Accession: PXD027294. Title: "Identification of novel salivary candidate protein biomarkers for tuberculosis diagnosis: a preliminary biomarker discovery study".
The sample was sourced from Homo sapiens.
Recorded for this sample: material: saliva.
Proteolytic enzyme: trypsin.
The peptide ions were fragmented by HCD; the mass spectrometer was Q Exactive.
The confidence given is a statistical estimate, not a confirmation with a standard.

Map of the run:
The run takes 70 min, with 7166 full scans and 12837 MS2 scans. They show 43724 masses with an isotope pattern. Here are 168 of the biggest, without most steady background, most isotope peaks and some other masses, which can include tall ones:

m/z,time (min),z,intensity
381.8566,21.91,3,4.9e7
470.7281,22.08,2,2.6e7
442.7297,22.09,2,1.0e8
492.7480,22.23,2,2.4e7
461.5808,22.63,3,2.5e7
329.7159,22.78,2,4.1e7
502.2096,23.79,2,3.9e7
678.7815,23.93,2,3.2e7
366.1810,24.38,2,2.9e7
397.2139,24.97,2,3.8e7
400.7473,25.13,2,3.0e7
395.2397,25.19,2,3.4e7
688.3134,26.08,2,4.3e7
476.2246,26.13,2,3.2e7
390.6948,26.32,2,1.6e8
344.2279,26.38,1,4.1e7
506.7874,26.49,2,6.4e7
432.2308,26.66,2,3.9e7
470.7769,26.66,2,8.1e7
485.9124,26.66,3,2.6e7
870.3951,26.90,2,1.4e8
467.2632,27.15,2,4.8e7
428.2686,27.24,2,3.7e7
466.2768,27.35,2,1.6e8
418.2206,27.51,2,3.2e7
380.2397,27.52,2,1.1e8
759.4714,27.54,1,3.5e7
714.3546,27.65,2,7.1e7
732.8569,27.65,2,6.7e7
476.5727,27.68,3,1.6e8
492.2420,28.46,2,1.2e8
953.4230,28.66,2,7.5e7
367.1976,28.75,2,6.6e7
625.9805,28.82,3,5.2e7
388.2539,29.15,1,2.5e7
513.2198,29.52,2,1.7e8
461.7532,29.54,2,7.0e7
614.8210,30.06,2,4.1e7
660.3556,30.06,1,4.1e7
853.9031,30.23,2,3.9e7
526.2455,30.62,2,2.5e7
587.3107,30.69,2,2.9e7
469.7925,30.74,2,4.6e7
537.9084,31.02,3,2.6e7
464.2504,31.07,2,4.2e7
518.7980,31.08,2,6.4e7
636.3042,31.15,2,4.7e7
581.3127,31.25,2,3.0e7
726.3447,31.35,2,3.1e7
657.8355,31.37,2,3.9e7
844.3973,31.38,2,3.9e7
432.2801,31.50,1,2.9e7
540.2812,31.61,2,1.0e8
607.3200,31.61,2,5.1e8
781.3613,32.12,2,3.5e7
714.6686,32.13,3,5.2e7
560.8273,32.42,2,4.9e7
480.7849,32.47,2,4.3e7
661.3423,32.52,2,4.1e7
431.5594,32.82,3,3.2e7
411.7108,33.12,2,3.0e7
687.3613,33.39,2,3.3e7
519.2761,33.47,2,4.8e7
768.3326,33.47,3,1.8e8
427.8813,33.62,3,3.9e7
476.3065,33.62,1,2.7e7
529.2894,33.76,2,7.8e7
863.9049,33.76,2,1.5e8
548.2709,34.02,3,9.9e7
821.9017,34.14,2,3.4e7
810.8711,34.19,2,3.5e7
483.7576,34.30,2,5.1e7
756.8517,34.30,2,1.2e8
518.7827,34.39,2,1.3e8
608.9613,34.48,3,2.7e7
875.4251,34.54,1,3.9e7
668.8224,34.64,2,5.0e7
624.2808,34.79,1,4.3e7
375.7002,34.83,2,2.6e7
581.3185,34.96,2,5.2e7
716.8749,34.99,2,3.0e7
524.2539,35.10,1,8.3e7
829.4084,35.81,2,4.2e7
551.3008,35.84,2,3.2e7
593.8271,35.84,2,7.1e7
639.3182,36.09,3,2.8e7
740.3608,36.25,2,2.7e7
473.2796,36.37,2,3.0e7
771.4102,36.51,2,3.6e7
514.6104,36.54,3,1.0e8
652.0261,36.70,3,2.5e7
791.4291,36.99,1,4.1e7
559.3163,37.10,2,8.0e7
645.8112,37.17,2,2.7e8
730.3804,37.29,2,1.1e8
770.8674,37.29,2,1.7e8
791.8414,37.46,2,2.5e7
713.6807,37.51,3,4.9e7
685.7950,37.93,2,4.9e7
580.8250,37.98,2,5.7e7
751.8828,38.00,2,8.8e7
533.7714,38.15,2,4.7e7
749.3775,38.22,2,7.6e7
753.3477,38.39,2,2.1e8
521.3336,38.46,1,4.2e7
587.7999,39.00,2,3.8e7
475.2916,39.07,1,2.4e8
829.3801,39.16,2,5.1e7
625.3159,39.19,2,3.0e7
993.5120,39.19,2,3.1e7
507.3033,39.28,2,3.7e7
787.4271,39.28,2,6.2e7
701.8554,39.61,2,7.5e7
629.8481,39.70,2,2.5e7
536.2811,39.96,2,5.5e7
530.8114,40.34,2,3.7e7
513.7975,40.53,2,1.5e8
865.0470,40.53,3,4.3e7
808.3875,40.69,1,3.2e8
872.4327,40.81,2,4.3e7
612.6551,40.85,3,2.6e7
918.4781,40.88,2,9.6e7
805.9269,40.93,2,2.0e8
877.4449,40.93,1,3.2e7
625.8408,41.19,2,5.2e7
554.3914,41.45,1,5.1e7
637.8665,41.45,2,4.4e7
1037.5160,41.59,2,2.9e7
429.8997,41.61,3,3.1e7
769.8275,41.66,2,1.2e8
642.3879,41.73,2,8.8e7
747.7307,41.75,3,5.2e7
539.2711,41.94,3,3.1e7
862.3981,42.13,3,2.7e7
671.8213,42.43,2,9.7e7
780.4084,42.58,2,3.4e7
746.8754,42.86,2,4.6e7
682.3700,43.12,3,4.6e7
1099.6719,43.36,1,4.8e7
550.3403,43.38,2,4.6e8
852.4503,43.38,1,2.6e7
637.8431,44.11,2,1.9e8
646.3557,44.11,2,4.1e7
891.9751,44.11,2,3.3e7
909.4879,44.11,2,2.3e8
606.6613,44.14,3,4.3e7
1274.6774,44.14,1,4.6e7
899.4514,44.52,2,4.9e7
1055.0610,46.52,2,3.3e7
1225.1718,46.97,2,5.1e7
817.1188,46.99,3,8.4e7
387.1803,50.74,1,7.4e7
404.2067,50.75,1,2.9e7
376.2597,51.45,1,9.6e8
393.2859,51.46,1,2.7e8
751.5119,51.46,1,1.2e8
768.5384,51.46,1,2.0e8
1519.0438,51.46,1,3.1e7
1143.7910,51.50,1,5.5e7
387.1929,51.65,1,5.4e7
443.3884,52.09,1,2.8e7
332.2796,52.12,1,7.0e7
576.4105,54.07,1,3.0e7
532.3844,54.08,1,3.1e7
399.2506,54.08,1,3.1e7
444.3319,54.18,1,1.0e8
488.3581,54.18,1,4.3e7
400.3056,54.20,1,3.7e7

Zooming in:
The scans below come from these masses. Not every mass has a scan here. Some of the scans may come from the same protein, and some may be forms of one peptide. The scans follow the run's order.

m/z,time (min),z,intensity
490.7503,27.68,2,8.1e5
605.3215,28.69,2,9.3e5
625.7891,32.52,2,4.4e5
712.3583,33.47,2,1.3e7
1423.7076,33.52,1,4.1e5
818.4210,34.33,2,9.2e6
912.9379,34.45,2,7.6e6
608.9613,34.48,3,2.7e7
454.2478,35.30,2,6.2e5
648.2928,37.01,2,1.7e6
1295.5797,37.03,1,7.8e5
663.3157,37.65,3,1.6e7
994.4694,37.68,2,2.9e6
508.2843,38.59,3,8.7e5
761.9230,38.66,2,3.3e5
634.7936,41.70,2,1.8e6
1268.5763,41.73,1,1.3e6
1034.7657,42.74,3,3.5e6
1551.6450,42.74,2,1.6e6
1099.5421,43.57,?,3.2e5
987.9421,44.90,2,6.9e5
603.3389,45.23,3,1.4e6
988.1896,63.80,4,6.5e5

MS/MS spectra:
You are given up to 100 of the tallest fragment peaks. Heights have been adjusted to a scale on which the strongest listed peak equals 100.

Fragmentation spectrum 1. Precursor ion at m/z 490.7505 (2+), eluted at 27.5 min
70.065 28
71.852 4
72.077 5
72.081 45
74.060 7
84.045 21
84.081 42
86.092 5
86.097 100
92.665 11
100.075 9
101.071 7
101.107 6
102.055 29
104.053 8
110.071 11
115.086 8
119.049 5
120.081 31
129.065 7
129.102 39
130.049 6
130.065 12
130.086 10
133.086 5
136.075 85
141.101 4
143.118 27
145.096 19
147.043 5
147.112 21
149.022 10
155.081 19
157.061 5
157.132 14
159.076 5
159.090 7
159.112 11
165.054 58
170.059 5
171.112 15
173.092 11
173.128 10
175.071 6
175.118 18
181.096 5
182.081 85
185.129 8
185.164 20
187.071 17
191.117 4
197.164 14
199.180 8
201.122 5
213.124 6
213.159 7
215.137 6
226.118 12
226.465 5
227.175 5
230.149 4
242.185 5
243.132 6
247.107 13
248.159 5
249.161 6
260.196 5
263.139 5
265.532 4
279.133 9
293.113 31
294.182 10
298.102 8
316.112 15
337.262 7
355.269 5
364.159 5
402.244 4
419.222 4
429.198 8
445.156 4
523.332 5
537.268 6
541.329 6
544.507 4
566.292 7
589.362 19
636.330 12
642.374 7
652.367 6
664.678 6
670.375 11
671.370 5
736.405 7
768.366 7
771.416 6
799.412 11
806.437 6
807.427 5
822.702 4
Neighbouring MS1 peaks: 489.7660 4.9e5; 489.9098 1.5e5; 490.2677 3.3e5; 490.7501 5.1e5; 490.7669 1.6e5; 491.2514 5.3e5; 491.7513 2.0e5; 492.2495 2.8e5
Match: KLLEGEEY
Confidence: 0.95
Source protein: Keratin, type II cytoskeletal 4 (KRT4, P19013) (or a close relative), a common contaminant
Identified fragments: 86.097 is Imm-L/I, 136.075 is Imm-Y, 182.081 is y1, 84.081 is Imm-K-NH3, 293.113 is y2-H2O, 102.055 is Imm-E, 84.045 is Imm-E-H2O, 316.112 is internal EGE, 799.412 is b7, 670.375 is b6, 298.102 is internal EGE-H2O, 429.198 is internal LEGE, 337.262 is b3-H2O, 541.329 is b5, 652.367 is b6-H2O, 101.107 is a1, 771.416 is a7, 355.269 is b3, 242.185 is b2, 445.156 is internal EGEE

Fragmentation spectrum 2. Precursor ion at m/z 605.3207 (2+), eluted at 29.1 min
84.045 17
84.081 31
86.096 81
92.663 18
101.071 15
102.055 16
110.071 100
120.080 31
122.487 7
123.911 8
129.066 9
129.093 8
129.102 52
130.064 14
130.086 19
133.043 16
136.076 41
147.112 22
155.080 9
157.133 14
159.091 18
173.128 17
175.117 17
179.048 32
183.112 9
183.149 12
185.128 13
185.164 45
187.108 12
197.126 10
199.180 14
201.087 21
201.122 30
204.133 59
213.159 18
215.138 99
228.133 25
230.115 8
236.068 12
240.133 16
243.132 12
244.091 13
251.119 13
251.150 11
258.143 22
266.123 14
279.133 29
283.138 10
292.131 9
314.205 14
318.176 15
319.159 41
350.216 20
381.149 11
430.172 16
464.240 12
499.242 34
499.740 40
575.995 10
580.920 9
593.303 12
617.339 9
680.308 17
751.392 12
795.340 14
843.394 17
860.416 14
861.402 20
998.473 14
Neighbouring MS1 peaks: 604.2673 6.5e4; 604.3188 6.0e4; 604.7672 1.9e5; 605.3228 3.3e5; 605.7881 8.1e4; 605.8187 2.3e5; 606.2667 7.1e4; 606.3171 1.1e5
Match: VLHQDWLNGK
Confidence: 0.99
Source protein: Immunoglobulin gamma-1 heavy chain (P0DOX5) (or a close relative)
Identified fragments: 110.071 is Imm-H, 86.096 is Imm-L/I, 204.133 is y2, 129.102 is y1-H2O, 185.164 is a2, 499.740 is y8++ iso1, 499.242 is y8++, 84.081 is Imm-K-NH3, 147.112 is y1, 350.216 is b3, 130.086 is y1-NH3, 159.091 is Imm-W, 213.159 is b2, 84.045 is Imm-Q-NH3, 843.394 is y7-NH3, 430.172 is internal QDW, 101.071 is Imm-Q, 318.176 is y3, 860.416 is y7, 593.303 is b5, 187.108 is y2-NH3, 381.149 is internal HQD, 617.339 is y5

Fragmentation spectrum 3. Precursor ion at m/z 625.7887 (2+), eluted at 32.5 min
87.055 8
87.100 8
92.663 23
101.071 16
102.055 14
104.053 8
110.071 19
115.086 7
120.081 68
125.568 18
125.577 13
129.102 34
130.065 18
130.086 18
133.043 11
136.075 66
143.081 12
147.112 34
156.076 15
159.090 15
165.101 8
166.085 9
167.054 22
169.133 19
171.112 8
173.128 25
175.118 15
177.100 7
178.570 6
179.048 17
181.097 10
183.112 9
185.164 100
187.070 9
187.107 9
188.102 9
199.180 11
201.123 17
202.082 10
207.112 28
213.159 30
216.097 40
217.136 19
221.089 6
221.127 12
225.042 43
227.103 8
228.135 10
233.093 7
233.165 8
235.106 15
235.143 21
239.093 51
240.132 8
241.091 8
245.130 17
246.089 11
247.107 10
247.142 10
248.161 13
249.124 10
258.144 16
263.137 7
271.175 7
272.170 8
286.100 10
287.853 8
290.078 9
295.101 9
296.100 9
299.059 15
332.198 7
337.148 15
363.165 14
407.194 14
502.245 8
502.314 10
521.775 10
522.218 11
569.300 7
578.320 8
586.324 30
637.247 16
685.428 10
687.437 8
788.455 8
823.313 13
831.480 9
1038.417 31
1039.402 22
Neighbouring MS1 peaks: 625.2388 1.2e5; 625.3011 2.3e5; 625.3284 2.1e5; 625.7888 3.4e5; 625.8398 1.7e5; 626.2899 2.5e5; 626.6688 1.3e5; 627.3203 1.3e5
Match: GLVTGWDDMEK
Confidence: 0.90
Source protein: Actin-related protein T1 (ACTRT1, Q8TDG2)
Identified fragments: 129.102 is y1-H2O, 147.112 is y1, 130.086 is y1-NH3, 258.144 is y2-H2O, 637.247 is y5, 159.090 is Imm-W, 102.055 is Imm-E, 407.194 is y3, 522.218 is y4, 104.053 is Imm-M, 171.112 is b2

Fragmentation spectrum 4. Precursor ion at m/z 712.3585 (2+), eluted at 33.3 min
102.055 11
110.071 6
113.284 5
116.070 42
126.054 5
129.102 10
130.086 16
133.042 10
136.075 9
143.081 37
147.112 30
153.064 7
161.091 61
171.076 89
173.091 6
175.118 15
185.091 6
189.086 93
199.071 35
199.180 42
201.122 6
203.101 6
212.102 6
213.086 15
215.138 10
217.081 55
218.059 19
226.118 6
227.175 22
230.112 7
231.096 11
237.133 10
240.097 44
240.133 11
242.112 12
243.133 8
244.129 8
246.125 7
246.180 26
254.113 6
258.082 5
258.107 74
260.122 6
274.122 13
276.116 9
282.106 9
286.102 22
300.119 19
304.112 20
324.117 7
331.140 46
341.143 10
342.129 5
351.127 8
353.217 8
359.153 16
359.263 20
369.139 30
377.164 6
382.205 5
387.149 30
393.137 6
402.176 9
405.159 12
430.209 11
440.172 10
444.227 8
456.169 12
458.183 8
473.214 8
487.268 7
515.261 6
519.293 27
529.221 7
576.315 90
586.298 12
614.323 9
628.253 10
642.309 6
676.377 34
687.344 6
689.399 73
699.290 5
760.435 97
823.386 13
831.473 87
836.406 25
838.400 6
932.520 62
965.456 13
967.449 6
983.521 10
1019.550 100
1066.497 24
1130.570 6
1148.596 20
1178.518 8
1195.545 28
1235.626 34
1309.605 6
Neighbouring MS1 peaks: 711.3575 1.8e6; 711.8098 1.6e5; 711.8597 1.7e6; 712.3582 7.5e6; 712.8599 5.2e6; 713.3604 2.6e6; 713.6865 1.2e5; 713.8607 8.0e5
Match: STSESTAALGC(cam)LVK
Confidence: 0.99
Source protein: Immunoglobulin heavy constant gamma 2 (IGHG2, P01859) (or a close relative)
Identified fragments: 1019.550 is y10, 760.435 is y7, 189.086 is b2, 576.315 is y5, 171.076 is b2-H2O, 831.473 is y8, 258.107 is b3-H2O, 689.399 is y6, 932.520 is y9, 161.091 is a2, 217.081 is internal SE, 331.140 is internal LGC(cam), 143.081 is internal AA, 199.071 is internal SE-H2O, 1235.626 is y12, 387.149 is b4-H2O, 147.112 is y1, 519.293 is y4, 246.180 is y2, 286.102 is internal SES-H2O, 304.112 is internal SES, 1148.596 is y11, 359.263 is y3, 218.059 is internal GC(cam), 130.086 is y1-NH3, 274.122 is internal C(cam)L, 405.159 is b4, 242.112 is internal STA-H2O, 430.209 is internal GC(cam)LV, 102.055 is Imm-E, 129.102 is y1-H2O, 133.042 is Imm-C(cam), 276.116 is b3, 402.176 is internal ALGC(cam), 444.227 is internal LGC(cam)L, 244.129 is internal TAA, 246.125 is internal C(cam)L-CO, 226.118 is internal TAA-H2O, 260.122 is internal STA, 173.091 is internal TA, 377.164 is a4

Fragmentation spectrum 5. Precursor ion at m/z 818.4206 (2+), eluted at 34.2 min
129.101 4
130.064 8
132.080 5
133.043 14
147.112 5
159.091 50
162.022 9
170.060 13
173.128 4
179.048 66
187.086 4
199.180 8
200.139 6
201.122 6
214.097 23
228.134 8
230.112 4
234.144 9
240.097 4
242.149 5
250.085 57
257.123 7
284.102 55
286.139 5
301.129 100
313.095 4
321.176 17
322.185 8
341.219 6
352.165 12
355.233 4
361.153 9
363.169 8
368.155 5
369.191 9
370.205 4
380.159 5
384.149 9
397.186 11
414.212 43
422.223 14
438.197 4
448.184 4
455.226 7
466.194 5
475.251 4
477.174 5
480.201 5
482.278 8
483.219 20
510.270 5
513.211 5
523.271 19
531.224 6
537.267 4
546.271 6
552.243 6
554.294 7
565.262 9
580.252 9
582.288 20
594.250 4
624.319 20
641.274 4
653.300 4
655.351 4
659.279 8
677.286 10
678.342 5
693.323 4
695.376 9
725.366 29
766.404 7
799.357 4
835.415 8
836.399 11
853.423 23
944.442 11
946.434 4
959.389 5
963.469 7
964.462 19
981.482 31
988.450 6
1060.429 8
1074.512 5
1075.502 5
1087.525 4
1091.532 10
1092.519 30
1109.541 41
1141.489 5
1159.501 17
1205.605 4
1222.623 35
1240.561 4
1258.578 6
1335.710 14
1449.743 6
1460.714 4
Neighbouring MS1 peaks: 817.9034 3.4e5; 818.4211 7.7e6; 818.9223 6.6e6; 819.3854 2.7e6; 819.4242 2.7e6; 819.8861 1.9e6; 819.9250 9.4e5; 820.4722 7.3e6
Match: WNLLQQQTTTTSSK
Confidence: 0.99
Source protein: Keratin, type II cytoskeletal 4 (KRT4, P19013) (or a close relative), a common contaminant
Identified fragments: 301.129 is b2, 284.102 is b2-NH3, 159.091 is Imm-W, 414.212 is b3, 1109.541 is y10, 1222.623 is y11, 981.482 is y9, 1092.519 is y10-NH3, 725.366 is y7, 853.423 is y8, 624.319 is y6, 523.271 is y5, 964.462 is y9-NH3, 321.176 is y3, 1335.710 is y12, 422.223 is y4, 836.399 is y8-NH3, 397.186 is b3-NH3, 1091.532 is y10-H2O, 234.144 is y2, 835.415 is y8-H2O, 228.134 is internal NL, 963.469 is y9-H2O, 257.123 is internal QQ, 200.139 is internal NL-CO, 546.271 is y10-H2O++, 341.219 is internal NLL, 1449.743 is y13, 147.112 is y1, 242.149 is internal LQ, 510.270 is b4-NH3, 129.101 is y1-H2O, 1205.605 is y11-NH3, 655.351 is b5, 355.233 is internal LLQ, 370.205 is internal LQQ, 230.112 is internal QT

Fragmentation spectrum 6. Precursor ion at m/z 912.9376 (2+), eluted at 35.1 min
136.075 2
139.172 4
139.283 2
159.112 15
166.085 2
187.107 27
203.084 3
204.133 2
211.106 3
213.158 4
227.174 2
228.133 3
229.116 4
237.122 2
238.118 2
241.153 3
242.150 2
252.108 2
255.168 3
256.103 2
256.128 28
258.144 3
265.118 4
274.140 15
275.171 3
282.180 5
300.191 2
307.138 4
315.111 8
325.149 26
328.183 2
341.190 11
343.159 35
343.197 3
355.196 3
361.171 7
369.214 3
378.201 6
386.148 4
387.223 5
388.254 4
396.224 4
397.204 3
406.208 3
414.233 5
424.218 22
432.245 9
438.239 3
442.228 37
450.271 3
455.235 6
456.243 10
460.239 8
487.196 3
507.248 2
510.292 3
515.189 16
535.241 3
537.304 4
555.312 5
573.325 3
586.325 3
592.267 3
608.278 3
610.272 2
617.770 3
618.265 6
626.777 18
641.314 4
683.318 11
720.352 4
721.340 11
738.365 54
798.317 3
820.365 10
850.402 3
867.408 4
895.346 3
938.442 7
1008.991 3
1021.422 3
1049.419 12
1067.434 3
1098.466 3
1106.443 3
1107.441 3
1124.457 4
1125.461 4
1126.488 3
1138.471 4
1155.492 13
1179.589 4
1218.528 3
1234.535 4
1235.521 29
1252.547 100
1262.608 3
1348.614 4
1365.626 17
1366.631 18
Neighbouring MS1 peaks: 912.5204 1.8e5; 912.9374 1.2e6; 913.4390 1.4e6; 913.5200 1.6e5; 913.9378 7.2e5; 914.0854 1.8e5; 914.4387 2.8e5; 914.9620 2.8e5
Match: SVSSVLPGC(cam)AEPWNHGK
Confidence: 0.99
Source protein: Immunoglobulin heavy constant alpha 1 (IGHA1, P01876)
Identified fragments: 1252.547 is y11, 738.365 is y6, 442.228 is b5-H2O, 343.159 is b4-H2O, 1235.521 is y11-NH3, 256.128 is b3-H2O, 187.107 is b2, 626.777 is y11++, 1366.631 is y12 iso1, 1365.626 is y12, 515.189 is internal PGC(cam)AE, 274.140 is b3, 159.112 is a2, 1155.492 is y10, 683.318 is y12++, 721.340 is y6-NH3, 341.190 is y3, 432.245 is a5, 460.239 is b5, 315.111 is internal PGC(cam), 361.171 is b4, 938.442 is y8, 455.235 is y4, 618.265 is y11-NH3++, 387.223 is internal SSVL, 282.180 is internal SVL-H2O, 555.312 is b6-H2O, 1348.614 is y12-NH3, 867.408 is y7, 1234.535 is y11-H2O, 386.148 is internal PGC(cam)A, 641.314 is y5, 1138.471 is y10-NH3, 213.158 is internal VL, 1098.466 is y9, 573.325 is b6, 617.770 is y11-H2O++, 535.241 is internal PWNH, 204.133 is y2, 300.191 is internal SVL, 252.108 is internal NH

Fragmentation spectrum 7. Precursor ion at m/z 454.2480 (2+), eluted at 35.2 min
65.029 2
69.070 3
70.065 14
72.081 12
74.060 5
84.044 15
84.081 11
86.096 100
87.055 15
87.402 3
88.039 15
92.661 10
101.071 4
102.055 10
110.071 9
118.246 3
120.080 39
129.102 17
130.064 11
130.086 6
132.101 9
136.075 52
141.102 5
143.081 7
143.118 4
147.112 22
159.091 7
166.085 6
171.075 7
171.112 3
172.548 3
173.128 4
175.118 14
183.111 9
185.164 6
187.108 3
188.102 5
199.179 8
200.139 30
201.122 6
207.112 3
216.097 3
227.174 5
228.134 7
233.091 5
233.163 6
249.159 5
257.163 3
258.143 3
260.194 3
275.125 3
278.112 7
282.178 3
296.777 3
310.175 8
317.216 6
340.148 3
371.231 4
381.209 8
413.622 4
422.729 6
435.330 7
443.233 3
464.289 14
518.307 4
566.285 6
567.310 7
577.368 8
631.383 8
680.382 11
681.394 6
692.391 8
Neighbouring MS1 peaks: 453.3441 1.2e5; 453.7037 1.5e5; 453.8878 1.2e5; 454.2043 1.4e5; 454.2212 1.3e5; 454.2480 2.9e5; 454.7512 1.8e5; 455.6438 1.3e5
Match: NTDIFGLK
Confidence: 0.90
Source protein: BPI fold-containing family A member 2 (BPIFA2, Q96DR5)
Identified fragments: 86.096 is Imm-L/I, 120.080 is Imm-F, 147.112 is y1, 129.102 is y1-H2O, 87.055 is a1, 88.039 is Imm-D, 464.289 is y4, 84.081 is Imm-K-NH3, 577.368 is y5, 692.391 is y6, 130.086 is y1-NH3, 317.216 is y3, 188.102 is a2, 74.060 is Imm-T, 216.097 is b2, 260.194 is y2

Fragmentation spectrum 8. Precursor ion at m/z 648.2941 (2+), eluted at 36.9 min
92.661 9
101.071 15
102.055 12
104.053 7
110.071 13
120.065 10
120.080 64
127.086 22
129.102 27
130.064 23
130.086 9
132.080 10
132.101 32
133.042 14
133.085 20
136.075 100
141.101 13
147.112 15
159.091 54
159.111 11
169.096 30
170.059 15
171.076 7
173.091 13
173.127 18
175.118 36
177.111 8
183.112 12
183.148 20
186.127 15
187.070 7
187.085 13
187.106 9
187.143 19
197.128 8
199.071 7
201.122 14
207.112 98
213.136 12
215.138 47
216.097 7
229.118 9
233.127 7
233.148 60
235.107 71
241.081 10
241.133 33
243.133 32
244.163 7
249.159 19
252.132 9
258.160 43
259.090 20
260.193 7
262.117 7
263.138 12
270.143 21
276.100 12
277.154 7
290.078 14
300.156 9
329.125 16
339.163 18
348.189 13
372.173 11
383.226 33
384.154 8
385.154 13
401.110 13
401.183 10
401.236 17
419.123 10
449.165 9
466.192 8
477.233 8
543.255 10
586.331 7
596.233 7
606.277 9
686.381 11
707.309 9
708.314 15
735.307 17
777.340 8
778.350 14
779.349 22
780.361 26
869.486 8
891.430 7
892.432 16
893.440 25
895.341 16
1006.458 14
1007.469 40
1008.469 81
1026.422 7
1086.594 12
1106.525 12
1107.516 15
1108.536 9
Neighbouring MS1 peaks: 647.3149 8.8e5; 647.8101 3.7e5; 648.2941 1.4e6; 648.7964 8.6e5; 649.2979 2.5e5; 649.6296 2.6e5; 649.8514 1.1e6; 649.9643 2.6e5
Match: AYLEEEC(cam)PATL
Confidence: 0.99
Source protein: Zinc-alpha-2-glycoprotein (AZGP1, P25311)
Identified fragments: 136.075 is Imm-Y, 207.112 is a2, 235.107 is b2, 233.148 is y2, 215.138 is y2-H2O, 383.226 is y4-H2O, 132.101 is y1, 270.143 is internal PAT, 401.236 is y4, 735.307 is b6, 895.341 is b7, 329.125 is internal C(cam)PA, 133.042 is Imm-C(cam), 348.189 is b3, 401.110 is internal EEC(cam)-H2O, 102.055 is Imm-E, 372.173 is internal LEE, 543.255 is y5-H2O, 419.123 is internal EEC(cam), 606.277 is b5, 252.132 is internal PAT-H2O, 477.233 is b4

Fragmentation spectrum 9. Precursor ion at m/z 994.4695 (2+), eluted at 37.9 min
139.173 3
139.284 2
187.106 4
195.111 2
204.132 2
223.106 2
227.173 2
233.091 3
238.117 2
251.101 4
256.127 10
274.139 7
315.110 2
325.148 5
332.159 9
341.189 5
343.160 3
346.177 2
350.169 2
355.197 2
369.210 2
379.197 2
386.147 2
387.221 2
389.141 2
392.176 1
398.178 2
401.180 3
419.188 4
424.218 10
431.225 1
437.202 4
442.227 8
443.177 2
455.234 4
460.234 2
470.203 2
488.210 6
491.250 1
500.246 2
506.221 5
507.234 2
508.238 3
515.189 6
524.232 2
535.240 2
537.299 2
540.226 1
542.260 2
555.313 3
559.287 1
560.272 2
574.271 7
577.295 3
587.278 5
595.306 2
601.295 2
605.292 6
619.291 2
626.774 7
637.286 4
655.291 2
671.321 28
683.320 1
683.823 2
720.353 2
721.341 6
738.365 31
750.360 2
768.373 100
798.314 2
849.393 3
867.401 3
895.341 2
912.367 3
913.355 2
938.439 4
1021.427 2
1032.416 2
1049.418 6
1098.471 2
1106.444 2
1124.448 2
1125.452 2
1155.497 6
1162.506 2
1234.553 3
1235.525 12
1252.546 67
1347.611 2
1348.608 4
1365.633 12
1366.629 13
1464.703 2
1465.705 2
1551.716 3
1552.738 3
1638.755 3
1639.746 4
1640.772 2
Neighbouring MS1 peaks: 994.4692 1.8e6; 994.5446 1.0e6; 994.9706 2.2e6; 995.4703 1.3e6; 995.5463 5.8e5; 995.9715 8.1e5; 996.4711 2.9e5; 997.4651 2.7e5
Relative to scan 6, this peptide measures about 163.06 Da heavier. Recurring here: scan 6's y7, y8, y9, y10, y11, y11++, y12 and y12++. Shifted by that mass: scan 6's b2 to 350.169 (b3 here), b3 to 437.202 (b4 here), b4 to 524.232 (b5 here).
Match: YSVSSVLPGC(cam)AEPWNHGK
Confidence: 0.99
Source protein: Immunoglobulin heavy constant alpha 1 (IGHA1, P01876)
Identified fragments: 1252.546 is y11, 738.365 is y6, 1366.629 is y12 iso1, 1235.525 is y11-NH3, 1365.633 is y12, 256.127 is internal SVS-H2O, 332.159 is b3-H2O, 626.774 is y11++, 274.139 is internal SVS, 1155.497 is y10, 515.189 is internal PGC(cam)AE, 605.292 is b6-H2O, 721.341 is y6-NH3, 506.221 is b5-H2O, 341.189 is y3, 455.234 is y4, 419.188 is b4-H2O, 437.202 is b4, 1348.608 is y12-NH3, 1639.746 is y15 iso1, 187.106 is y2-NH3, 251.101 is b2, 938.439 is y8, 1234.553 is y11-H2O, 233.091 is b2-H2O, 849.393 is y7-H2O, 1638.755 is y15, 1551.716 is y14, 867.401 is y7, 535.240 is internal PWNH, 1465.705 is y13 iso1, 683.823 is y12++ iso1, 1098.471 is y9, 387.221 is internal SSVL, 350.169 is b3, 1464.703 is y13, 524.232 is b5, 315.110 is internal PGC(cam), 386.147 is internal PGC(cam)A, 223.106 is a2, 204.132 is y2, 1347.611 is b13, 398.178 is internal PWN, 683.320 is y12++

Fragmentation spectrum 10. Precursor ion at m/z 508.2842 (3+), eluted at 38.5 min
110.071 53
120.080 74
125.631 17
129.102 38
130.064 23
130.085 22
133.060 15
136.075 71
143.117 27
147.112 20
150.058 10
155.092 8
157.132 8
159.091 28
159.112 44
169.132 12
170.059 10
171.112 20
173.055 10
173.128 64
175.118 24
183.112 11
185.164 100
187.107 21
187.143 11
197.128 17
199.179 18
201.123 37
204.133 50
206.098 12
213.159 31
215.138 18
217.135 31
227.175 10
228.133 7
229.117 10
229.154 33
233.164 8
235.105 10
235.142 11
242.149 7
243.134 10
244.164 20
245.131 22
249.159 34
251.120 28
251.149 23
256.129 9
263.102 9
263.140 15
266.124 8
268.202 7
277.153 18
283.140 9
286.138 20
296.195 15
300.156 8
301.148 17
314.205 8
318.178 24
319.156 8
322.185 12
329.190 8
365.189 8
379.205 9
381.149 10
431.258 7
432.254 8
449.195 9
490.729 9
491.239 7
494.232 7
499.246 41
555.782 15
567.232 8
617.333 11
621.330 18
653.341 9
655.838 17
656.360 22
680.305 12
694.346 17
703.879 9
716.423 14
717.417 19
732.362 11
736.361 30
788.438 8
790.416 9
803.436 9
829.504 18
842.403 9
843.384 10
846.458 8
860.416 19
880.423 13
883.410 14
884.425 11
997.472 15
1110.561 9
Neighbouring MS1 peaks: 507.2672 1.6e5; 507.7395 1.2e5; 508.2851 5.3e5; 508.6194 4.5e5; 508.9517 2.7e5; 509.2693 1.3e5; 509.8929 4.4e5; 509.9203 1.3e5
Compared with scan 2, this peptide measures about 313.20 Da heavier. Recurring here: scan 2's b2, y1, y2, y3, y5, y7 and y8++.
Match: VLTVLHQDWLNGK
Confidence: 0.99
Source protein: Immunoglobulin gamma-1 heavy chain (P0DOX5) (or a close relative)
Identified fragments: 185.164 is a2, 110.071 is Imm-H, 204.133 is y2, 499.246 is y8++, 129.102 is y1-H2O, 213.159 is b2, 159.091 is Imm-W, 318.178 is y3, 130.085 is y1-NH3, 187.107 is y2-NH3, 147.112 is y1, 860.416 is y7, 301.148 is y3-NH3, 655.838 is y11++, 555.782 is y9++, 997.472 is y8, 296.195 is b3-H2O, 732.362 is y6, 617.333 is y5, 381.149 is internal HQD, 843.384 is y7-NH3, 1110.561 is y9, 842.403 is y7-H2O, 703.879 is y12-NH3++, 490.729 is y8-NH3++, 379.205 is internal LHQ, 314.205 is b3, 431.258 is y4, 494.232 is internal LHQD

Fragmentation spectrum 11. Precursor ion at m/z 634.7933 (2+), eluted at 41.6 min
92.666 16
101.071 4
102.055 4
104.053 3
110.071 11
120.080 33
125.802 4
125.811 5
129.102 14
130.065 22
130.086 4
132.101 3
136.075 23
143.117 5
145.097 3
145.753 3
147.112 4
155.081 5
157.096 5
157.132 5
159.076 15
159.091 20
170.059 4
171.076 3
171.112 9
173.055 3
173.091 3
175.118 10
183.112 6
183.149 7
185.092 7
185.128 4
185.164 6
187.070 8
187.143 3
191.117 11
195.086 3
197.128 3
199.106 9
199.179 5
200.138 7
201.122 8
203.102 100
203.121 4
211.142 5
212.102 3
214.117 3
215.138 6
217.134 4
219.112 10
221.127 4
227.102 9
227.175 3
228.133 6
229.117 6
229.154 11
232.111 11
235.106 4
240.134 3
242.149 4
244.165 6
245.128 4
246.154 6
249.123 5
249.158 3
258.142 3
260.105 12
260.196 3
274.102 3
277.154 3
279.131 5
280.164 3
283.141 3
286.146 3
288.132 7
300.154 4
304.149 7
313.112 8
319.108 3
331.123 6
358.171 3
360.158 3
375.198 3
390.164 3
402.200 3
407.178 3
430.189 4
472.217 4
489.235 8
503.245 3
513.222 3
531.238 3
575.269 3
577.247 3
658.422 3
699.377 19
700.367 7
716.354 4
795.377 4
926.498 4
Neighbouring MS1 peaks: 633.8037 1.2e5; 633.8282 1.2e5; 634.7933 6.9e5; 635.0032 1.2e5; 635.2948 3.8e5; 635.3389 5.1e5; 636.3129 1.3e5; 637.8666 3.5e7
Match: DASGVTFTWTPS
Confidence: 0.99
Source protein: Immunoglobulin heavy constant alpha 1 (IGHA1, P01876)
Identified fragments: 203.102 is y2, 120.080 is Imm-F, 159.091 is Imm-W, 159.076 is a2, 187.070 is b2, 313.112 is b4-H2O, 304.149 is y3, 185.092 is y2-H2O, 331.123 is b4, 430.189 is b5, 472.217 is y4-H2O, 274.102 is b3, 240.134 is internal GVT-H2O, 258.142 is internal GVT, 503.245 is a6, 513.222 is b6-H2O, 531.238 is b6

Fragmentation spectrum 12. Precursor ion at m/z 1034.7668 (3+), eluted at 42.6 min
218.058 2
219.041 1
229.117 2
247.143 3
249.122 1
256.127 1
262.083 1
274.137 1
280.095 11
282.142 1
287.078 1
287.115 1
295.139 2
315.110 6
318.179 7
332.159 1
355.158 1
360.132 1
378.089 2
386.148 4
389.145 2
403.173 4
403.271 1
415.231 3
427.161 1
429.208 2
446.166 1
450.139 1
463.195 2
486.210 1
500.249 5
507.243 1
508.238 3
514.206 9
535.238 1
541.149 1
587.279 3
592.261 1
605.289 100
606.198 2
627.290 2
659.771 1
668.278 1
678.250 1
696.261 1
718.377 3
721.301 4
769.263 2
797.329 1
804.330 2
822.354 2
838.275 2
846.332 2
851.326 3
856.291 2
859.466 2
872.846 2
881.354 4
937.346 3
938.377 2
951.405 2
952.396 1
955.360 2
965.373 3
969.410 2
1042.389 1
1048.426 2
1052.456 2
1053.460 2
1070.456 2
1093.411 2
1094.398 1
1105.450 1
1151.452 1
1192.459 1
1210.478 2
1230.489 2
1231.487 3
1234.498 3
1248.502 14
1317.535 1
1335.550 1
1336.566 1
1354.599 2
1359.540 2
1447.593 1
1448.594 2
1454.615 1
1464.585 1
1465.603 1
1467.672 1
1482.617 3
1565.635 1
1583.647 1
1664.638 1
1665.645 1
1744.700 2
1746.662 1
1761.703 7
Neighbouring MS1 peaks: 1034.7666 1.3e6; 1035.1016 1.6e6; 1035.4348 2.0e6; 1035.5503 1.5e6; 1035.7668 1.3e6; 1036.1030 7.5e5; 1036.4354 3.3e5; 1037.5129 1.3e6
Match: DLC(cam)GC(cam)YSVSSVLPGC(cam)AQPWNHGETFTC(cam)
Confidence: 0.99
Source protein: Immunoglobulin alpha-2 heavy chain (P0DOX2) (or a close relative)
Identified fragments: 1248.502 is y10, 280.095 is y2, 514.206 is internal PGC(cam)AQ, 1761.703 is y15, 315.110 is internal PGC(cam), 881.354 is y15++, 721.301 is internal PWNHGE, 386.148 is internal PGC(cam)A, 851.326 is y7, 937.346 is b8-H2O, 1231.487 is y10-NH3, 965.373 is y8, 1230.489 is y10-H2O, 378.089 is internal C(cam)GC(cam), 872.846 is y15-NH3++, 389.145 is b3, 838.275 is b7-H2O, 856.291 is b7, 955.360 is b8, 606.198 is b5, 1359.540 is y11-NH3, 229.117 is b2, 1448.594 is y12 iso1, 769.263 is b6, 1210.478 is b11-H2O, 427.161 is y3, 535.238 is internal PWNH, 592.261 is internal PWNHG, 1665.645 is y14 iso1, 256.127 is internal SVS-H2O, 1447.593 is y12, 1042.389 is b9, 274.137 is internal SVS, 446.166 is b4, 541.149 is internal C(cam)GC(cam)Y, 262.083 is y2-H2O, 696.261 is y6-H2O, 1151.452 is y9, 1664.638 is y14, 360.132 is internal C(cam)AQ

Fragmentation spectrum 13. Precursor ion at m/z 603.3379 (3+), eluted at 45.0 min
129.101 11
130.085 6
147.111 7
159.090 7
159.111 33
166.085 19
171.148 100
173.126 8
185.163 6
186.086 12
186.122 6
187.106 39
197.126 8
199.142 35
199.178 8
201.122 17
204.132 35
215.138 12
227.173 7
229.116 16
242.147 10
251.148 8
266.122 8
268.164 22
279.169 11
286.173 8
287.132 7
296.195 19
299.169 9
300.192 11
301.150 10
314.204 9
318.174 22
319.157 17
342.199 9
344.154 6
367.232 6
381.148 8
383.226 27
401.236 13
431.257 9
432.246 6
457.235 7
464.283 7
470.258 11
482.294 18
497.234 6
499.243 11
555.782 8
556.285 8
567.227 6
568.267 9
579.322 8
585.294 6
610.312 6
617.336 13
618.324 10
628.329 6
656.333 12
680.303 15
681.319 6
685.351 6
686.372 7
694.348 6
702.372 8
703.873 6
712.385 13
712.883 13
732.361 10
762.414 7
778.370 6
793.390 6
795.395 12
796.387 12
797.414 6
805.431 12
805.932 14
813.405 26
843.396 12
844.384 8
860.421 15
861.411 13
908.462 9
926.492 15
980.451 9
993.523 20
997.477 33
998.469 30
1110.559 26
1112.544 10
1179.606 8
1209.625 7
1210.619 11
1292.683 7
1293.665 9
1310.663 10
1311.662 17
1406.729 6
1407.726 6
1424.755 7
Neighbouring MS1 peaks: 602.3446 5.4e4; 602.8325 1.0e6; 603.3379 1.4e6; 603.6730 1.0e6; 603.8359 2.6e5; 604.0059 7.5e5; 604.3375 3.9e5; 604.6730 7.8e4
Relative to scan 10, the neutral mass is about 285.16 Da heavier. Shared peaks include scan 10's y4, y5, y6, y7, y8, y8++, y9 and y9++.
Match: VVSVLTVLHQDWLNGK
Confidence: 0.99
Source protein: Immunoglobulin gamma-1 heavy chain (P0DOX5) (or a close relative)
Identified fragments: 171.148 is a2, 187.106 is y2-NH3, 204.132 is y2, 199.142 is b2, 997.477 is y8, 1110.559 is y9, 268.164 is b3-H2O, 318.174 is y3, 296.195 is internal VLT-H2O, 201.122 is internal TV, 860.421 is y7, 805.932 is y14++ iso1, 712.883 is y12++ iso1, 712.385 is y12++, 401.236 is internal SVLT, 617.336 is y5, 805.431 is y14++, 843.396 is y7-NH3, 215.138 is internal LT, 129.101 is y1-H2O, 499.243 is y8++, 1310.663 is y11, 301.150 is y3-NH3, 732.361 is y6, 980.451 is y8-NH3, 314.204 is internal VLT, 431.257 is y4, 556.285 is y9++ iso1, 251.148 is internal LH, 173.126 is internal TV-CO, 286.173 is b3, 197.126 is internal LT-H2O, 555.782 is y9++, 266.122 is internal HQ, 381.148 is internal HQD, 159.090 is Imm-W, 147.111 is y1, 1209.625 is y10, 1407.726 is y12-NH3 iso1, 703.873 is y12-NH3++, 567.227 is internal HQDW, 186.122 is y2-H2O, 1406.729 is y12-NH3, 130.085 is y1-NH3, 367.232 is b4-H2O

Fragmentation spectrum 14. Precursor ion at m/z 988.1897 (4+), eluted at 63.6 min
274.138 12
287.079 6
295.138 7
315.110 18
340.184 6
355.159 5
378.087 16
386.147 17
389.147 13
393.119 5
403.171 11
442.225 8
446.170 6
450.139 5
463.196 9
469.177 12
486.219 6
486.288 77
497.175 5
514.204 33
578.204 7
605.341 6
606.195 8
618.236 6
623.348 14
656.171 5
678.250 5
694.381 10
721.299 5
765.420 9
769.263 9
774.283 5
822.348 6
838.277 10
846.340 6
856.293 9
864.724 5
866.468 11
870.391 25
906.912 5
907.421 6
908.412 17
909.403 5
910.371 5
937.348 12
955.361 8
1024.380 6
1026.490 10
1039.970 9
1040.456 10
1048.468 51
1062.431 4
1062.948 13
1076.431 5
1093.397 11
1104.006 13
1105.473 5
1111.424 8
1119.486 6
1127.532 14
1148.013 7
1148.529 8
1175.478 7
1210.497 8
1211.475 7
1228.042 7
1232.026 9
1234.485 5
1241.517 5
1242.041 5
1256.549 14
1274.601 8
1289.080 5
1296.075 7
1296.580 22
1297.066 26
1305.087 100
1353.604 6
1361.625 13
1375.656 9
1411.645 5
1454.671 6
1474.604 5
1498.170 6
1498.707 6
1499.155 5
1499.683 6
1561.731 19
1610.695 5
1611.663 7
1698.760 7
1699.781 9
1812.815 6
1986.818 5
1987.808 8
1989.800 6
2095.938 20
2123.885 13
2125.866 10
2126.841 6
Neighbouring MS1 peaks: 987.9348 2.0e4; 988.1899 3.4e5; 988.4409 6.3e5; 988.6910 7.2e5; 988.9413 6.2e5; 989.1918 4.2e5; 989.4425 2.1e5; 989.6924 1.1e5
Relative to scan 12, this peptide measures about 847.45 Da heavier. Shared peaks include scan 12's b3, b4, b5, b6, b7 and b8. Shifted by that mass: scan 12's y2 to 1127.532 (y10 here), y3 to 1274.601 (y11 here), y7 to 1698.760 (y15 here), y8 to 1812.815 (y16 here), y10 to 2095.938 (y18 here).
Match: DLC(cam)GC(cam)YSVSSVLPGC(cam)AQPWNHGETFTC(cam)TAAHPELK
Confidence: 0.99
Source protein: Immunoglobulin alpha-2 heavy chain (P0DOX2) (or a close relative)
Identified fragments: 1305.087 is y23++, 486.288 is y4, 1048.468 is y18++, 514.204 is internal PGC(cam)AQ, 870.391 is y23+++, 1296.580 is y23-NH3++, 2095.938 is y18, 1561.731 is y14, 315.110 is internal PGC(cam), 386.147 is internal PGC(cam)A, 378.087 is internal C(cam)GC(cam), 1256.549 is y22++, 1127.532 is y10, 623.348 is y5, 1104.006 is y19-NH3++, 1361.625 is y24++, 389.147 is b3, 274.138 is internal SVS, 937.348 is b8-H2O, 866.468 is y8, 694.381 is y6, 838.277 is b7-H2O, 1026.490 is y9, 1039.970 is y18-NH3++, 765.420 is y7, 1375.656 is y12, 769.263 is b6, 856.293 is b7, 955.361 is b8, 1210.497 is b11-H2O, 606.195 is b5, 1111.424 is b10-H2O, 1274.601 is y11, 1698.760 is y15, 1148.013 is y20++, 578.204 is a5, 1228.042 is y21++, 1296.075 is y23-H2O++, 446.170 is b4, 907.421 is y16++ iso1, 1812.815 is y16, 605.341 is y5-H2O, 1024.380 is b9-H2O, 1498.170 is y27++, 1454.671 is y26++, 340.184 is internal PEL, 721.299 is internal PWNHGE, 906.912 is y16++

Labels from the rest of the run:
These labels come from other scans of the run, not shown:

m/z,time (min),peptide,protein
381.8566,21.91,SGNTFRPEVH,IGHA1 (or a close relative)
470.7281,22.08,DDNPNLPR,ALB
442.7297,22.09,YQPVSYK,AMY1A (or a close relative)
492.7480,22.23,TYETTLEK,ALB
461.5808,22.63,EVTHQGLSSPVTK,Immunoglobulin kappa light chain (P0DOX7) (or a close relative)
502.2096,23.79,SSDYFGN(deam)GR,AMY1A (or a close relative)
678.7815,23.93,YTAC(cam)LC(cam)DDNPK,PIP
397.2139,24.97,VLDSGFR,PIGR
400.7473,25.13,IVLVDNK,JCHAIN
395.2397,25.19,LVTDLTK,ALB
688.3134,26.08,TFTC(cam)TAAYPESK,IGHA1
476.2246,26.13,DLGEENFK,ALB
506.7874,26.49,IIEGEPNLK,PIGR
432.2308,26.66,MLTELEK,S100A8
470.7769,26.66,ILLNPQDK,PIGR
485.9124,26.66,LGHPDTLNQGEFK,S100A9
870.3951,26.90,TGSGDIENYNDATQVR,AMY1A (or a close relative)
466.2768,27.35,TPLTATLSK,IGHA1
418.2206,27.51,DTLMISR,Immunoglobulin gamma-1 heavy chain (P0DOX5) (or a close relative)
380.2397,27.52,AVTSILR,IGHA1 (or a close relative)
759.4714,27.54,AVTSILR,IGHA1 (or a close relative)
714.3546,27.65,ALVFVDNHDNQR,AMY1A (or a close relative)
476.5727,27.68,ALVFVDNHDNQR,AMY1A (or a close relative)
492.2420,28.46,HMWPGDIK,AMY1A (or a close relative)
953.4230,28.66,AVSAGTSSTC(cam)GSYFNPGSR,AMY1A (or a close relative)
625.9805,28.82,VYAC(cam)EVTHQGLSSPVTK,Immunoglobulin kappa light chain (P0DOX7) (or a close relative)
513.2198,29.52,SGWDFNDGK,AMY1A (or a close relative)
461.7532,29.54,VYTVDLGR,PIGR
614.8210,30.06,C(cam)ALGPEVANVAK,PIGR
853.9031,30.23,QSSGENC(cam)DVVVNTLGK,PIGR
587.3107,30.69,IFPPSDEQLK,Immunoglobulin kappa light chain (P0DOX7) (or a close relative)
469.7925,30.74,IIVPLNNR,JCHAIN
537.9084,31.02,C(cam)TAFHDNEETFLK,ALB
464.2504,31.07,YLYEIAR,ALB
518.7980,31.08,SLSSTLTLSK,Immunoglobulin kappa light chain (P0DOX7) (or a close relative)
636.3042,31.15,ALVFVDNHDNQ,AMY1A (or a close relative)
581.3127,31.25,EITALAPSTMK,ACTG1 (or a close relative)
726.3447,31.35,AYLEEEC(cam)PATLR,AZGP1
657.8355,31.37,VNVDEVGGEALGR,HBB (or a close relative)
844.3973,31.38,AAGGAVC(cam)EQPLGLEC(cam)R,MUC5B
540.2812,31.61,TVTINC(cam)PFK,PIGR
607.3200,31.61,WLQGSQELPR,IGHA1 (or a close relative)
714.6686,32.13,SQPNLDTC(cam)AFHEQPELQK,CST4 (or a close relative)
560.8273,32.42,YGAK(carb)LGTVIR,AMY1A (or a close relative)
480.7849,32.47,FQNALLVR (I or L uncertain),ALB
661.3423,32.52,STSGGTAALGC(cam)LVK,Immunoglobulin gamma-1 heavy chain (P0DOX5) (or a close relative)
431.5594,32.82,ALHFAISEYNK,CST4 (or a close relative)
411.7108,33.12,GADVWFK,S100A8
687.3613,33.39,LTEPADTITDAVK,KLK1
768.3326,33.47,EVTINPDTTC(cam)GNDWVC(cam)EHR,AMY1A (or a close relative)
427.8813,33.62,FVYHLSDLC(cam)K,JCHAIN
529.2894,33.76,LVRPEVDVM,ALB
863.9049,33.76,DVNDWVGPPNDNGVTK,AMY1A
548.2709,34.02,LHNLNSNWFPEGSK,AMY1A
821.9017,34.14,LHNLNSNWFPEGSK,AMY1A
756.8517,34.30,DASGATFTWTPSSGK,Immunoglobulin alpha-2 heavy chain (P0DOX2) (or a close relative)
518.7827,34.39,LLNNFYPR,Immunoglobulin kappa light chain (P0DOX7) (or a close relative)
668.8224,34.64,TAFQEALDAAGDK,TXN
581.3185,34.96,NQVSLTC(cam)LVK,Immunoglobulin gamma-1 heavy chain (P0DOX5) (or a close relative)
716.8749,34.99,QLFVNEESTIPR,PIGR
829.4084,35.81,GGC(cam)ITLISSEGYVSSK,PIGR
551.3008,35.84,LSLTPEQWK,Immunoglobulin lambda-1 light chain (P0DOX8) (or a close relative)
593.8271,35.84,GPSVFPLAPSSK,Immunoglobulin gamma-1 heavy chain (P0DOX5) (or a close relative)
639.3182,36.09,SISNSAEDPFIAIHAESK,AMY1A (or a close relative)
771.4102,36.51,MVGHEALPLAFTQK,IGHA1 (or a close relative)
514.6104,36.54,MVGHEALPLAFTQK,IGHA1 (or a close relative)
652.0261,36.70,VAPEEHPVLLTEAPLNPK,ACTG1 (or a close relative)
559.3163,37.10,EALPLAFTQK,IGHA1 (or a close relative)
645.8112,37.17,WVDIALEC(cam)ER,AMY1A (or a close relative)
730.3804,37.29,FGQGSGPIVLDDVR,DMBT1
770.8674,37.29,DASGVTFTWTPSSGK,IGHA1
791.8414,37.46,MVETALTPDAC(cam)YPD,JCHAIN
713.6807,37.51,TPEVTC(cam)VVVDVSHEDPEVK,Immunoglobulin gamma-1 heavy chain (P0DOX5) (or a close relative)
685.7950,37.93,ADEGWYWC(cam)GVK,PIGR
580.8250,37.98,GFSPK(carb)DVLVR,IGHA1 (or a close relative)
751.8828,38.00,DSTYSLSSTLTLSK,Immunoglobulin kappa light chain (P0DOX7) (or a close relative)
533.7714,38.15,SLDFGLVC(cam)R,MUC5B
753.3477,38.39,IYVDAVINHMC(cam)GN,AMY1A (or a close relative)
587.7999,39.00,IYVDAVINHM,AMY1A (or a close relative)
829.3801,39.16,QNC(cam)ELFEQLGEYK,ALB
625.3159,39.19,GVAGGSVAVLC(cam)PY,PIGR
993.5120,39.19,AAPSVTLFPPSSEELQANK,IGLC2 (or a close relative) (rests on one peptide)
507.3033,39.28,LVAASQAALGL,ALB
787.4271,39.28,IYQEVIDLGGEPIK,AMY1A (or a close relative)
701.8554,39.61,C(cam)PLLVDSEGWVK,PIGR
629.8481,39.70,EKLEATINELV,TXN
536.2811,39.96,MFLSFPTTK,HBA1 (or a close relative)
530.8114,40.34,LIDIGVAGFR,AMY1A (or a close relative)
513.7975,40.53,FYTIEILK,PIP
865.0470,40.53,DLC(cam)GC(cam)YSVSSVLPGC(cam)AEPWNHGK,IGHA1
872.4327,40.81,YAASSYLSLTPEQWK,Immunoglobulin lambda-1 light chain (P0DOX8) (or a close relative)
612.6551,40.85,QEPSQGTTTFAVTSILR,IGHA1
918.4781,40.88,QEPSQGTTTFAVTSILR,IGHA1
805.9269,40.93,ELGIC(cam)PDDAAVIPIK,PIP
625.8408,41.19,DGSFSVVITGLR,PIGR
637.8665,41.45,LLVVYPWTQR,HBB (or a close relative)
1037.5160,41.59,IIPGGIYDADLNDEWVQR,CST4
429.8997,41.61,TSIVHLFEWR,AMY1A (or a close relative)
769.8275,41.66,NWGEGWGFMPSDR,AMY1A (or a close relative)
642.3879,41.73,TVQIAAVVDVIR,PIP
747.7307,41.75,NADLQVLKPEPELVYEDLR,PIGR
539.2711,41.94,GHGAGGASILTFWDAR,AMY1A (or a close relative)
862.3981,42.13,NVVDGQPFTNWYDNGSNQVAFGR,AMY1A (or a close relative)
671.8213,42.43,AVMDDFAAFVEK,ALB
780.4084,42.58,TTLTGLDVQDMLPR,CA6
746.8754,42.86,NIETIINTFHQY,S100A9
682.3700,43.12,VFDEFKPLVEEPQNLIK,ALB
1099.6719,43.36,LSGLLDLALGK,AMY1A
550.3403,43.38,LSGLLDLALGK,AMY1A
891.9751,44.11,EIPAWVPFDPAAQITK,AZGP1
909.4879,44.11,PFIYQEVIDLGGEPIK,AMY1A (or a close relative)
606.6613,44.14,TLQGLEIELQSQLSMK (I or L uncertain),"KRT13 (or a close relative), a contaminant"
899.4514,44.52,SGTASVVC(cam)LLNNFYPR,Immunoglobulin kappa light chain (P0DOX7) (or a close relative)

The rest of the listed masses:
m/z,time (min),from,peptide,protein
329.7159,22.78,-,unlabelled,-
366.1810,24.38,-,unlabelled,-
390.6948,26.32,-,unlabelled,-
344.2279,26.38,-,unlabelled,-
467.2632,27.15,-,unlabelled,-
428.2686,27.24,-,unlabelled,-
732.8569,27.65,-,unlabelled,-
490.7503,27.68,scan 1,KLLEGEEY,"KRT4 (or a close relative), a contaminant"
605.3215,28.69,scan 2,VLHQDWLNGK,Immunoglobulin gamma-1 heavy chain (P0DOX5) (or a close relative)
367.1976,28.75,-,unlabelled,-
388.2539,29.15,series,"probably an ethoxylated polymer, one of a series 44.026 Da apart in neutral mass",-
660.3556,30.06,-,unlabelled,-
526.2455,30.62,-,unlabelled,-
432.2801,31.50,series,"probably an ethoxylated polymer, one of a series 44.026 Da apart in neutral mass",-
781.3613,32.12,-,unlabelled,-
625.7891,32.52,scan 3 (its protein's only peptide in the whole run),GLVTGWDDMEK,ACTRT1 (rests on one peptide)
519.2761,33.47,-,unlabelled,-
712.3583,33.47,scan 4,STSESTAALGC(cam)LVK,IGHG2 (or a close relative)
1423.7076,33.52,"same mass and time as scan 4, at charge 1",STSESTAALGC(cam)LVK,IGHG2 (or a close relative)
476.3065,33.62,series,"probably an ethoxylated polymer, one of a series 44.026 Da apart in neutral mass",-
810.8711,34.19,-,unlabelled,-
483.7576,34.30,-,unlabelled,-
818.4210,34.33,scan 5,WNLLQQQTTTTSSK,"KRT4 (or a close relative), a contaminant"
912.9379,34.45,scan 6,SVSSVLPGC(cam)AEPWNHGK,IGHA1
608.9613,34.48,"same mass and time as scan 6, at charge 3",SVSSVLPGC(cam)AEPWNHGK,IGHA1
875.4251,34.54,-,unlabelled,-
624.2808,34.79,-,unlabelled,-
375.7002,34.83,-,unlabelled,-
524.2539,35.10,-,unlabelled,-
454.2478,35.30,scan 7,NTDIFGLK,BPIFA2
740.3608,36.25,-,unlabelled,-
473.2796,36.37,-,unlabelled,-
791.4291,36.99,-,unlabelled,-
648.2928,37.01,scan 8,AYLEEEC(cam)PATL,AZGP1
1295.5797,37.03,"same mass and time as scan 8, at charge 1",AYLEEEC(cam)PATL,AZGP1
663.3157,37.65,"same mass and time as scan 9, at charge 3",YSVSSVLPGC(cam)AEPWNHGK,IGHA1
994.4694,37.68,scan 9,YSVSSVLPGC(cam)AEPWNHGK,IGHA1
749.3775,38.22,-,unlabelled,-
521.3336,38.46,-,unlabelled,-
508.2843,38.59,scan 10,VLTVLHQDWLNGK,Immunoglobulin gamma-1 heavy chain (P0DOX5) (or a close relative)
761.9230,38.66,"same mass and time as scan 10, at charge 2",VLTVLHQDWLNGK,Immunoglobulin gamma-1 heavy chain (P0DOX5) (or a close relative)
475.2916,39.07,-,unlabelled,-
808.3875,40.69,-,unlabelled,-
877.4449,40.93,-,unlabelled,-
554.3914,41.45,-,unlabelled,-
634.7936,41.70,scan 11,DASGVTFTWTPS,IGHA1
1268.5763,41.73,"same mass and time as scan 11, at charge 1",DASGVTFTWTPS,IGHA1
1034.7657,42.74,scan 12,DLC(cam)GC(cam)YSVSSVLPGC(cam)AQPWNHGETFTC(cam),Immunoglobulin alpha-2 heavy chain (P0DOX2) (or a close relative)
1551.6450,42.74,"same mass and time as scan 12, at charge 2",DLC(cam)GC(cam)YSVSSVLPGC(cam)AQPWNHGETFTC(cam),Immunoglobulin alpha-2 heavy chain (P0DOX2) (or a close relative)
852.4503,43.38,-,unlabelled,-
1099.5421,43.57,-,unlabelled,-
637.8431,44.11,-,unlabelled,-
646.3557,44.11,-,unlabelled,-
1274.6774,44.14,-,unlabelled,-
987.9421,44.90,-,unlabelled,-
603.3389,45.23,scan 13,VVSVLTVLHQDWLNGK,Immunoglobulin gamma-1 heavy chain (P0DOX5) (or a close relative)
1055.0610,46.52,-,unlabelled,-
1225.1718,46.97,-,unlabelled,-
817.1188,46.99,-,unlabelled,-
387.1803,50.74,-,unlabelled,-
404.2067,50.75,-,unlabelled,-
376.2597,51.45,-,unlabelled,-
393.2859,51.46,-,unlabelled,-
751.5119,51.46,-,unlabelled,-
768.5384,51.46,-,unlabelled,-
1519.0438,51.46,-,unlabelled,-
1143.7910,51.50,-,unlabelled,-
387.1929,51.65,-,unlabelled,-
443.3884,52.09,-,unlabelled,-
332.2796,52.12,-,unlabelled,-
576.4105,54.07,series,"probably an ethoxylated polymer, one of a series 44.026 Da apart in neutral mass",-
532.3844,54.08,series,"probably an ethoxylated polymer, one of a series 44.026 Da apart in neutral mass",-
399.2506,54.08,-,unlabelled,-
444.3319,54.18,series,"probably an ethoxylated polymer, one of a series 44.026 Da apart in neutral mass",-
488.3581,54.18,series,"probably an ethoxylated polymer, one of a series 44.026 Da apart in neutral mass",-
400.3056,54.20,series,"probably an ethoxylated polymer, one of a series 44.026 Da apart in neutral mass",-
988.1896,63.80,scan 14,DLC(cam)GC(cam)YSVSSVLPGC(cam)AQPWNHGETFTC(cam)TAAHPELK,Immunoglobulin alpha-2 heavy chain (P0DOX2) (or a close relative)

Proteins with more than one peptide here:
- Scans 1 and 5: 2 peptides of Keratin, type II cytoskeletal 4 (KRT4, P19013), a common contaminant. These scans cover residues 169-182 and 441-448 of its 520 residues. 1 of the peptides could also come from a close relative.
- Scans 2, 10 and 13: 3 peptides of Immunoglobulin gamma-1 heavy chain (P0DOX5). These scans cover residues 304-319 of its 449 residues. Each could also come from a close relative.
- Scans 6, 9 and 11: 3 peptides of Immunoglobulin heavy constant alpha 1 (IGHA1, P01876). These scans cover residues 154-165 and 183-200 of its 398 residues.
- Scans 12 and 14: 2 peptides of Immunoglobulin alpha-2 heavy chain (P0DOX2). These scans cover residues 280-314 of its 455 residues. Each could also come from a close relative.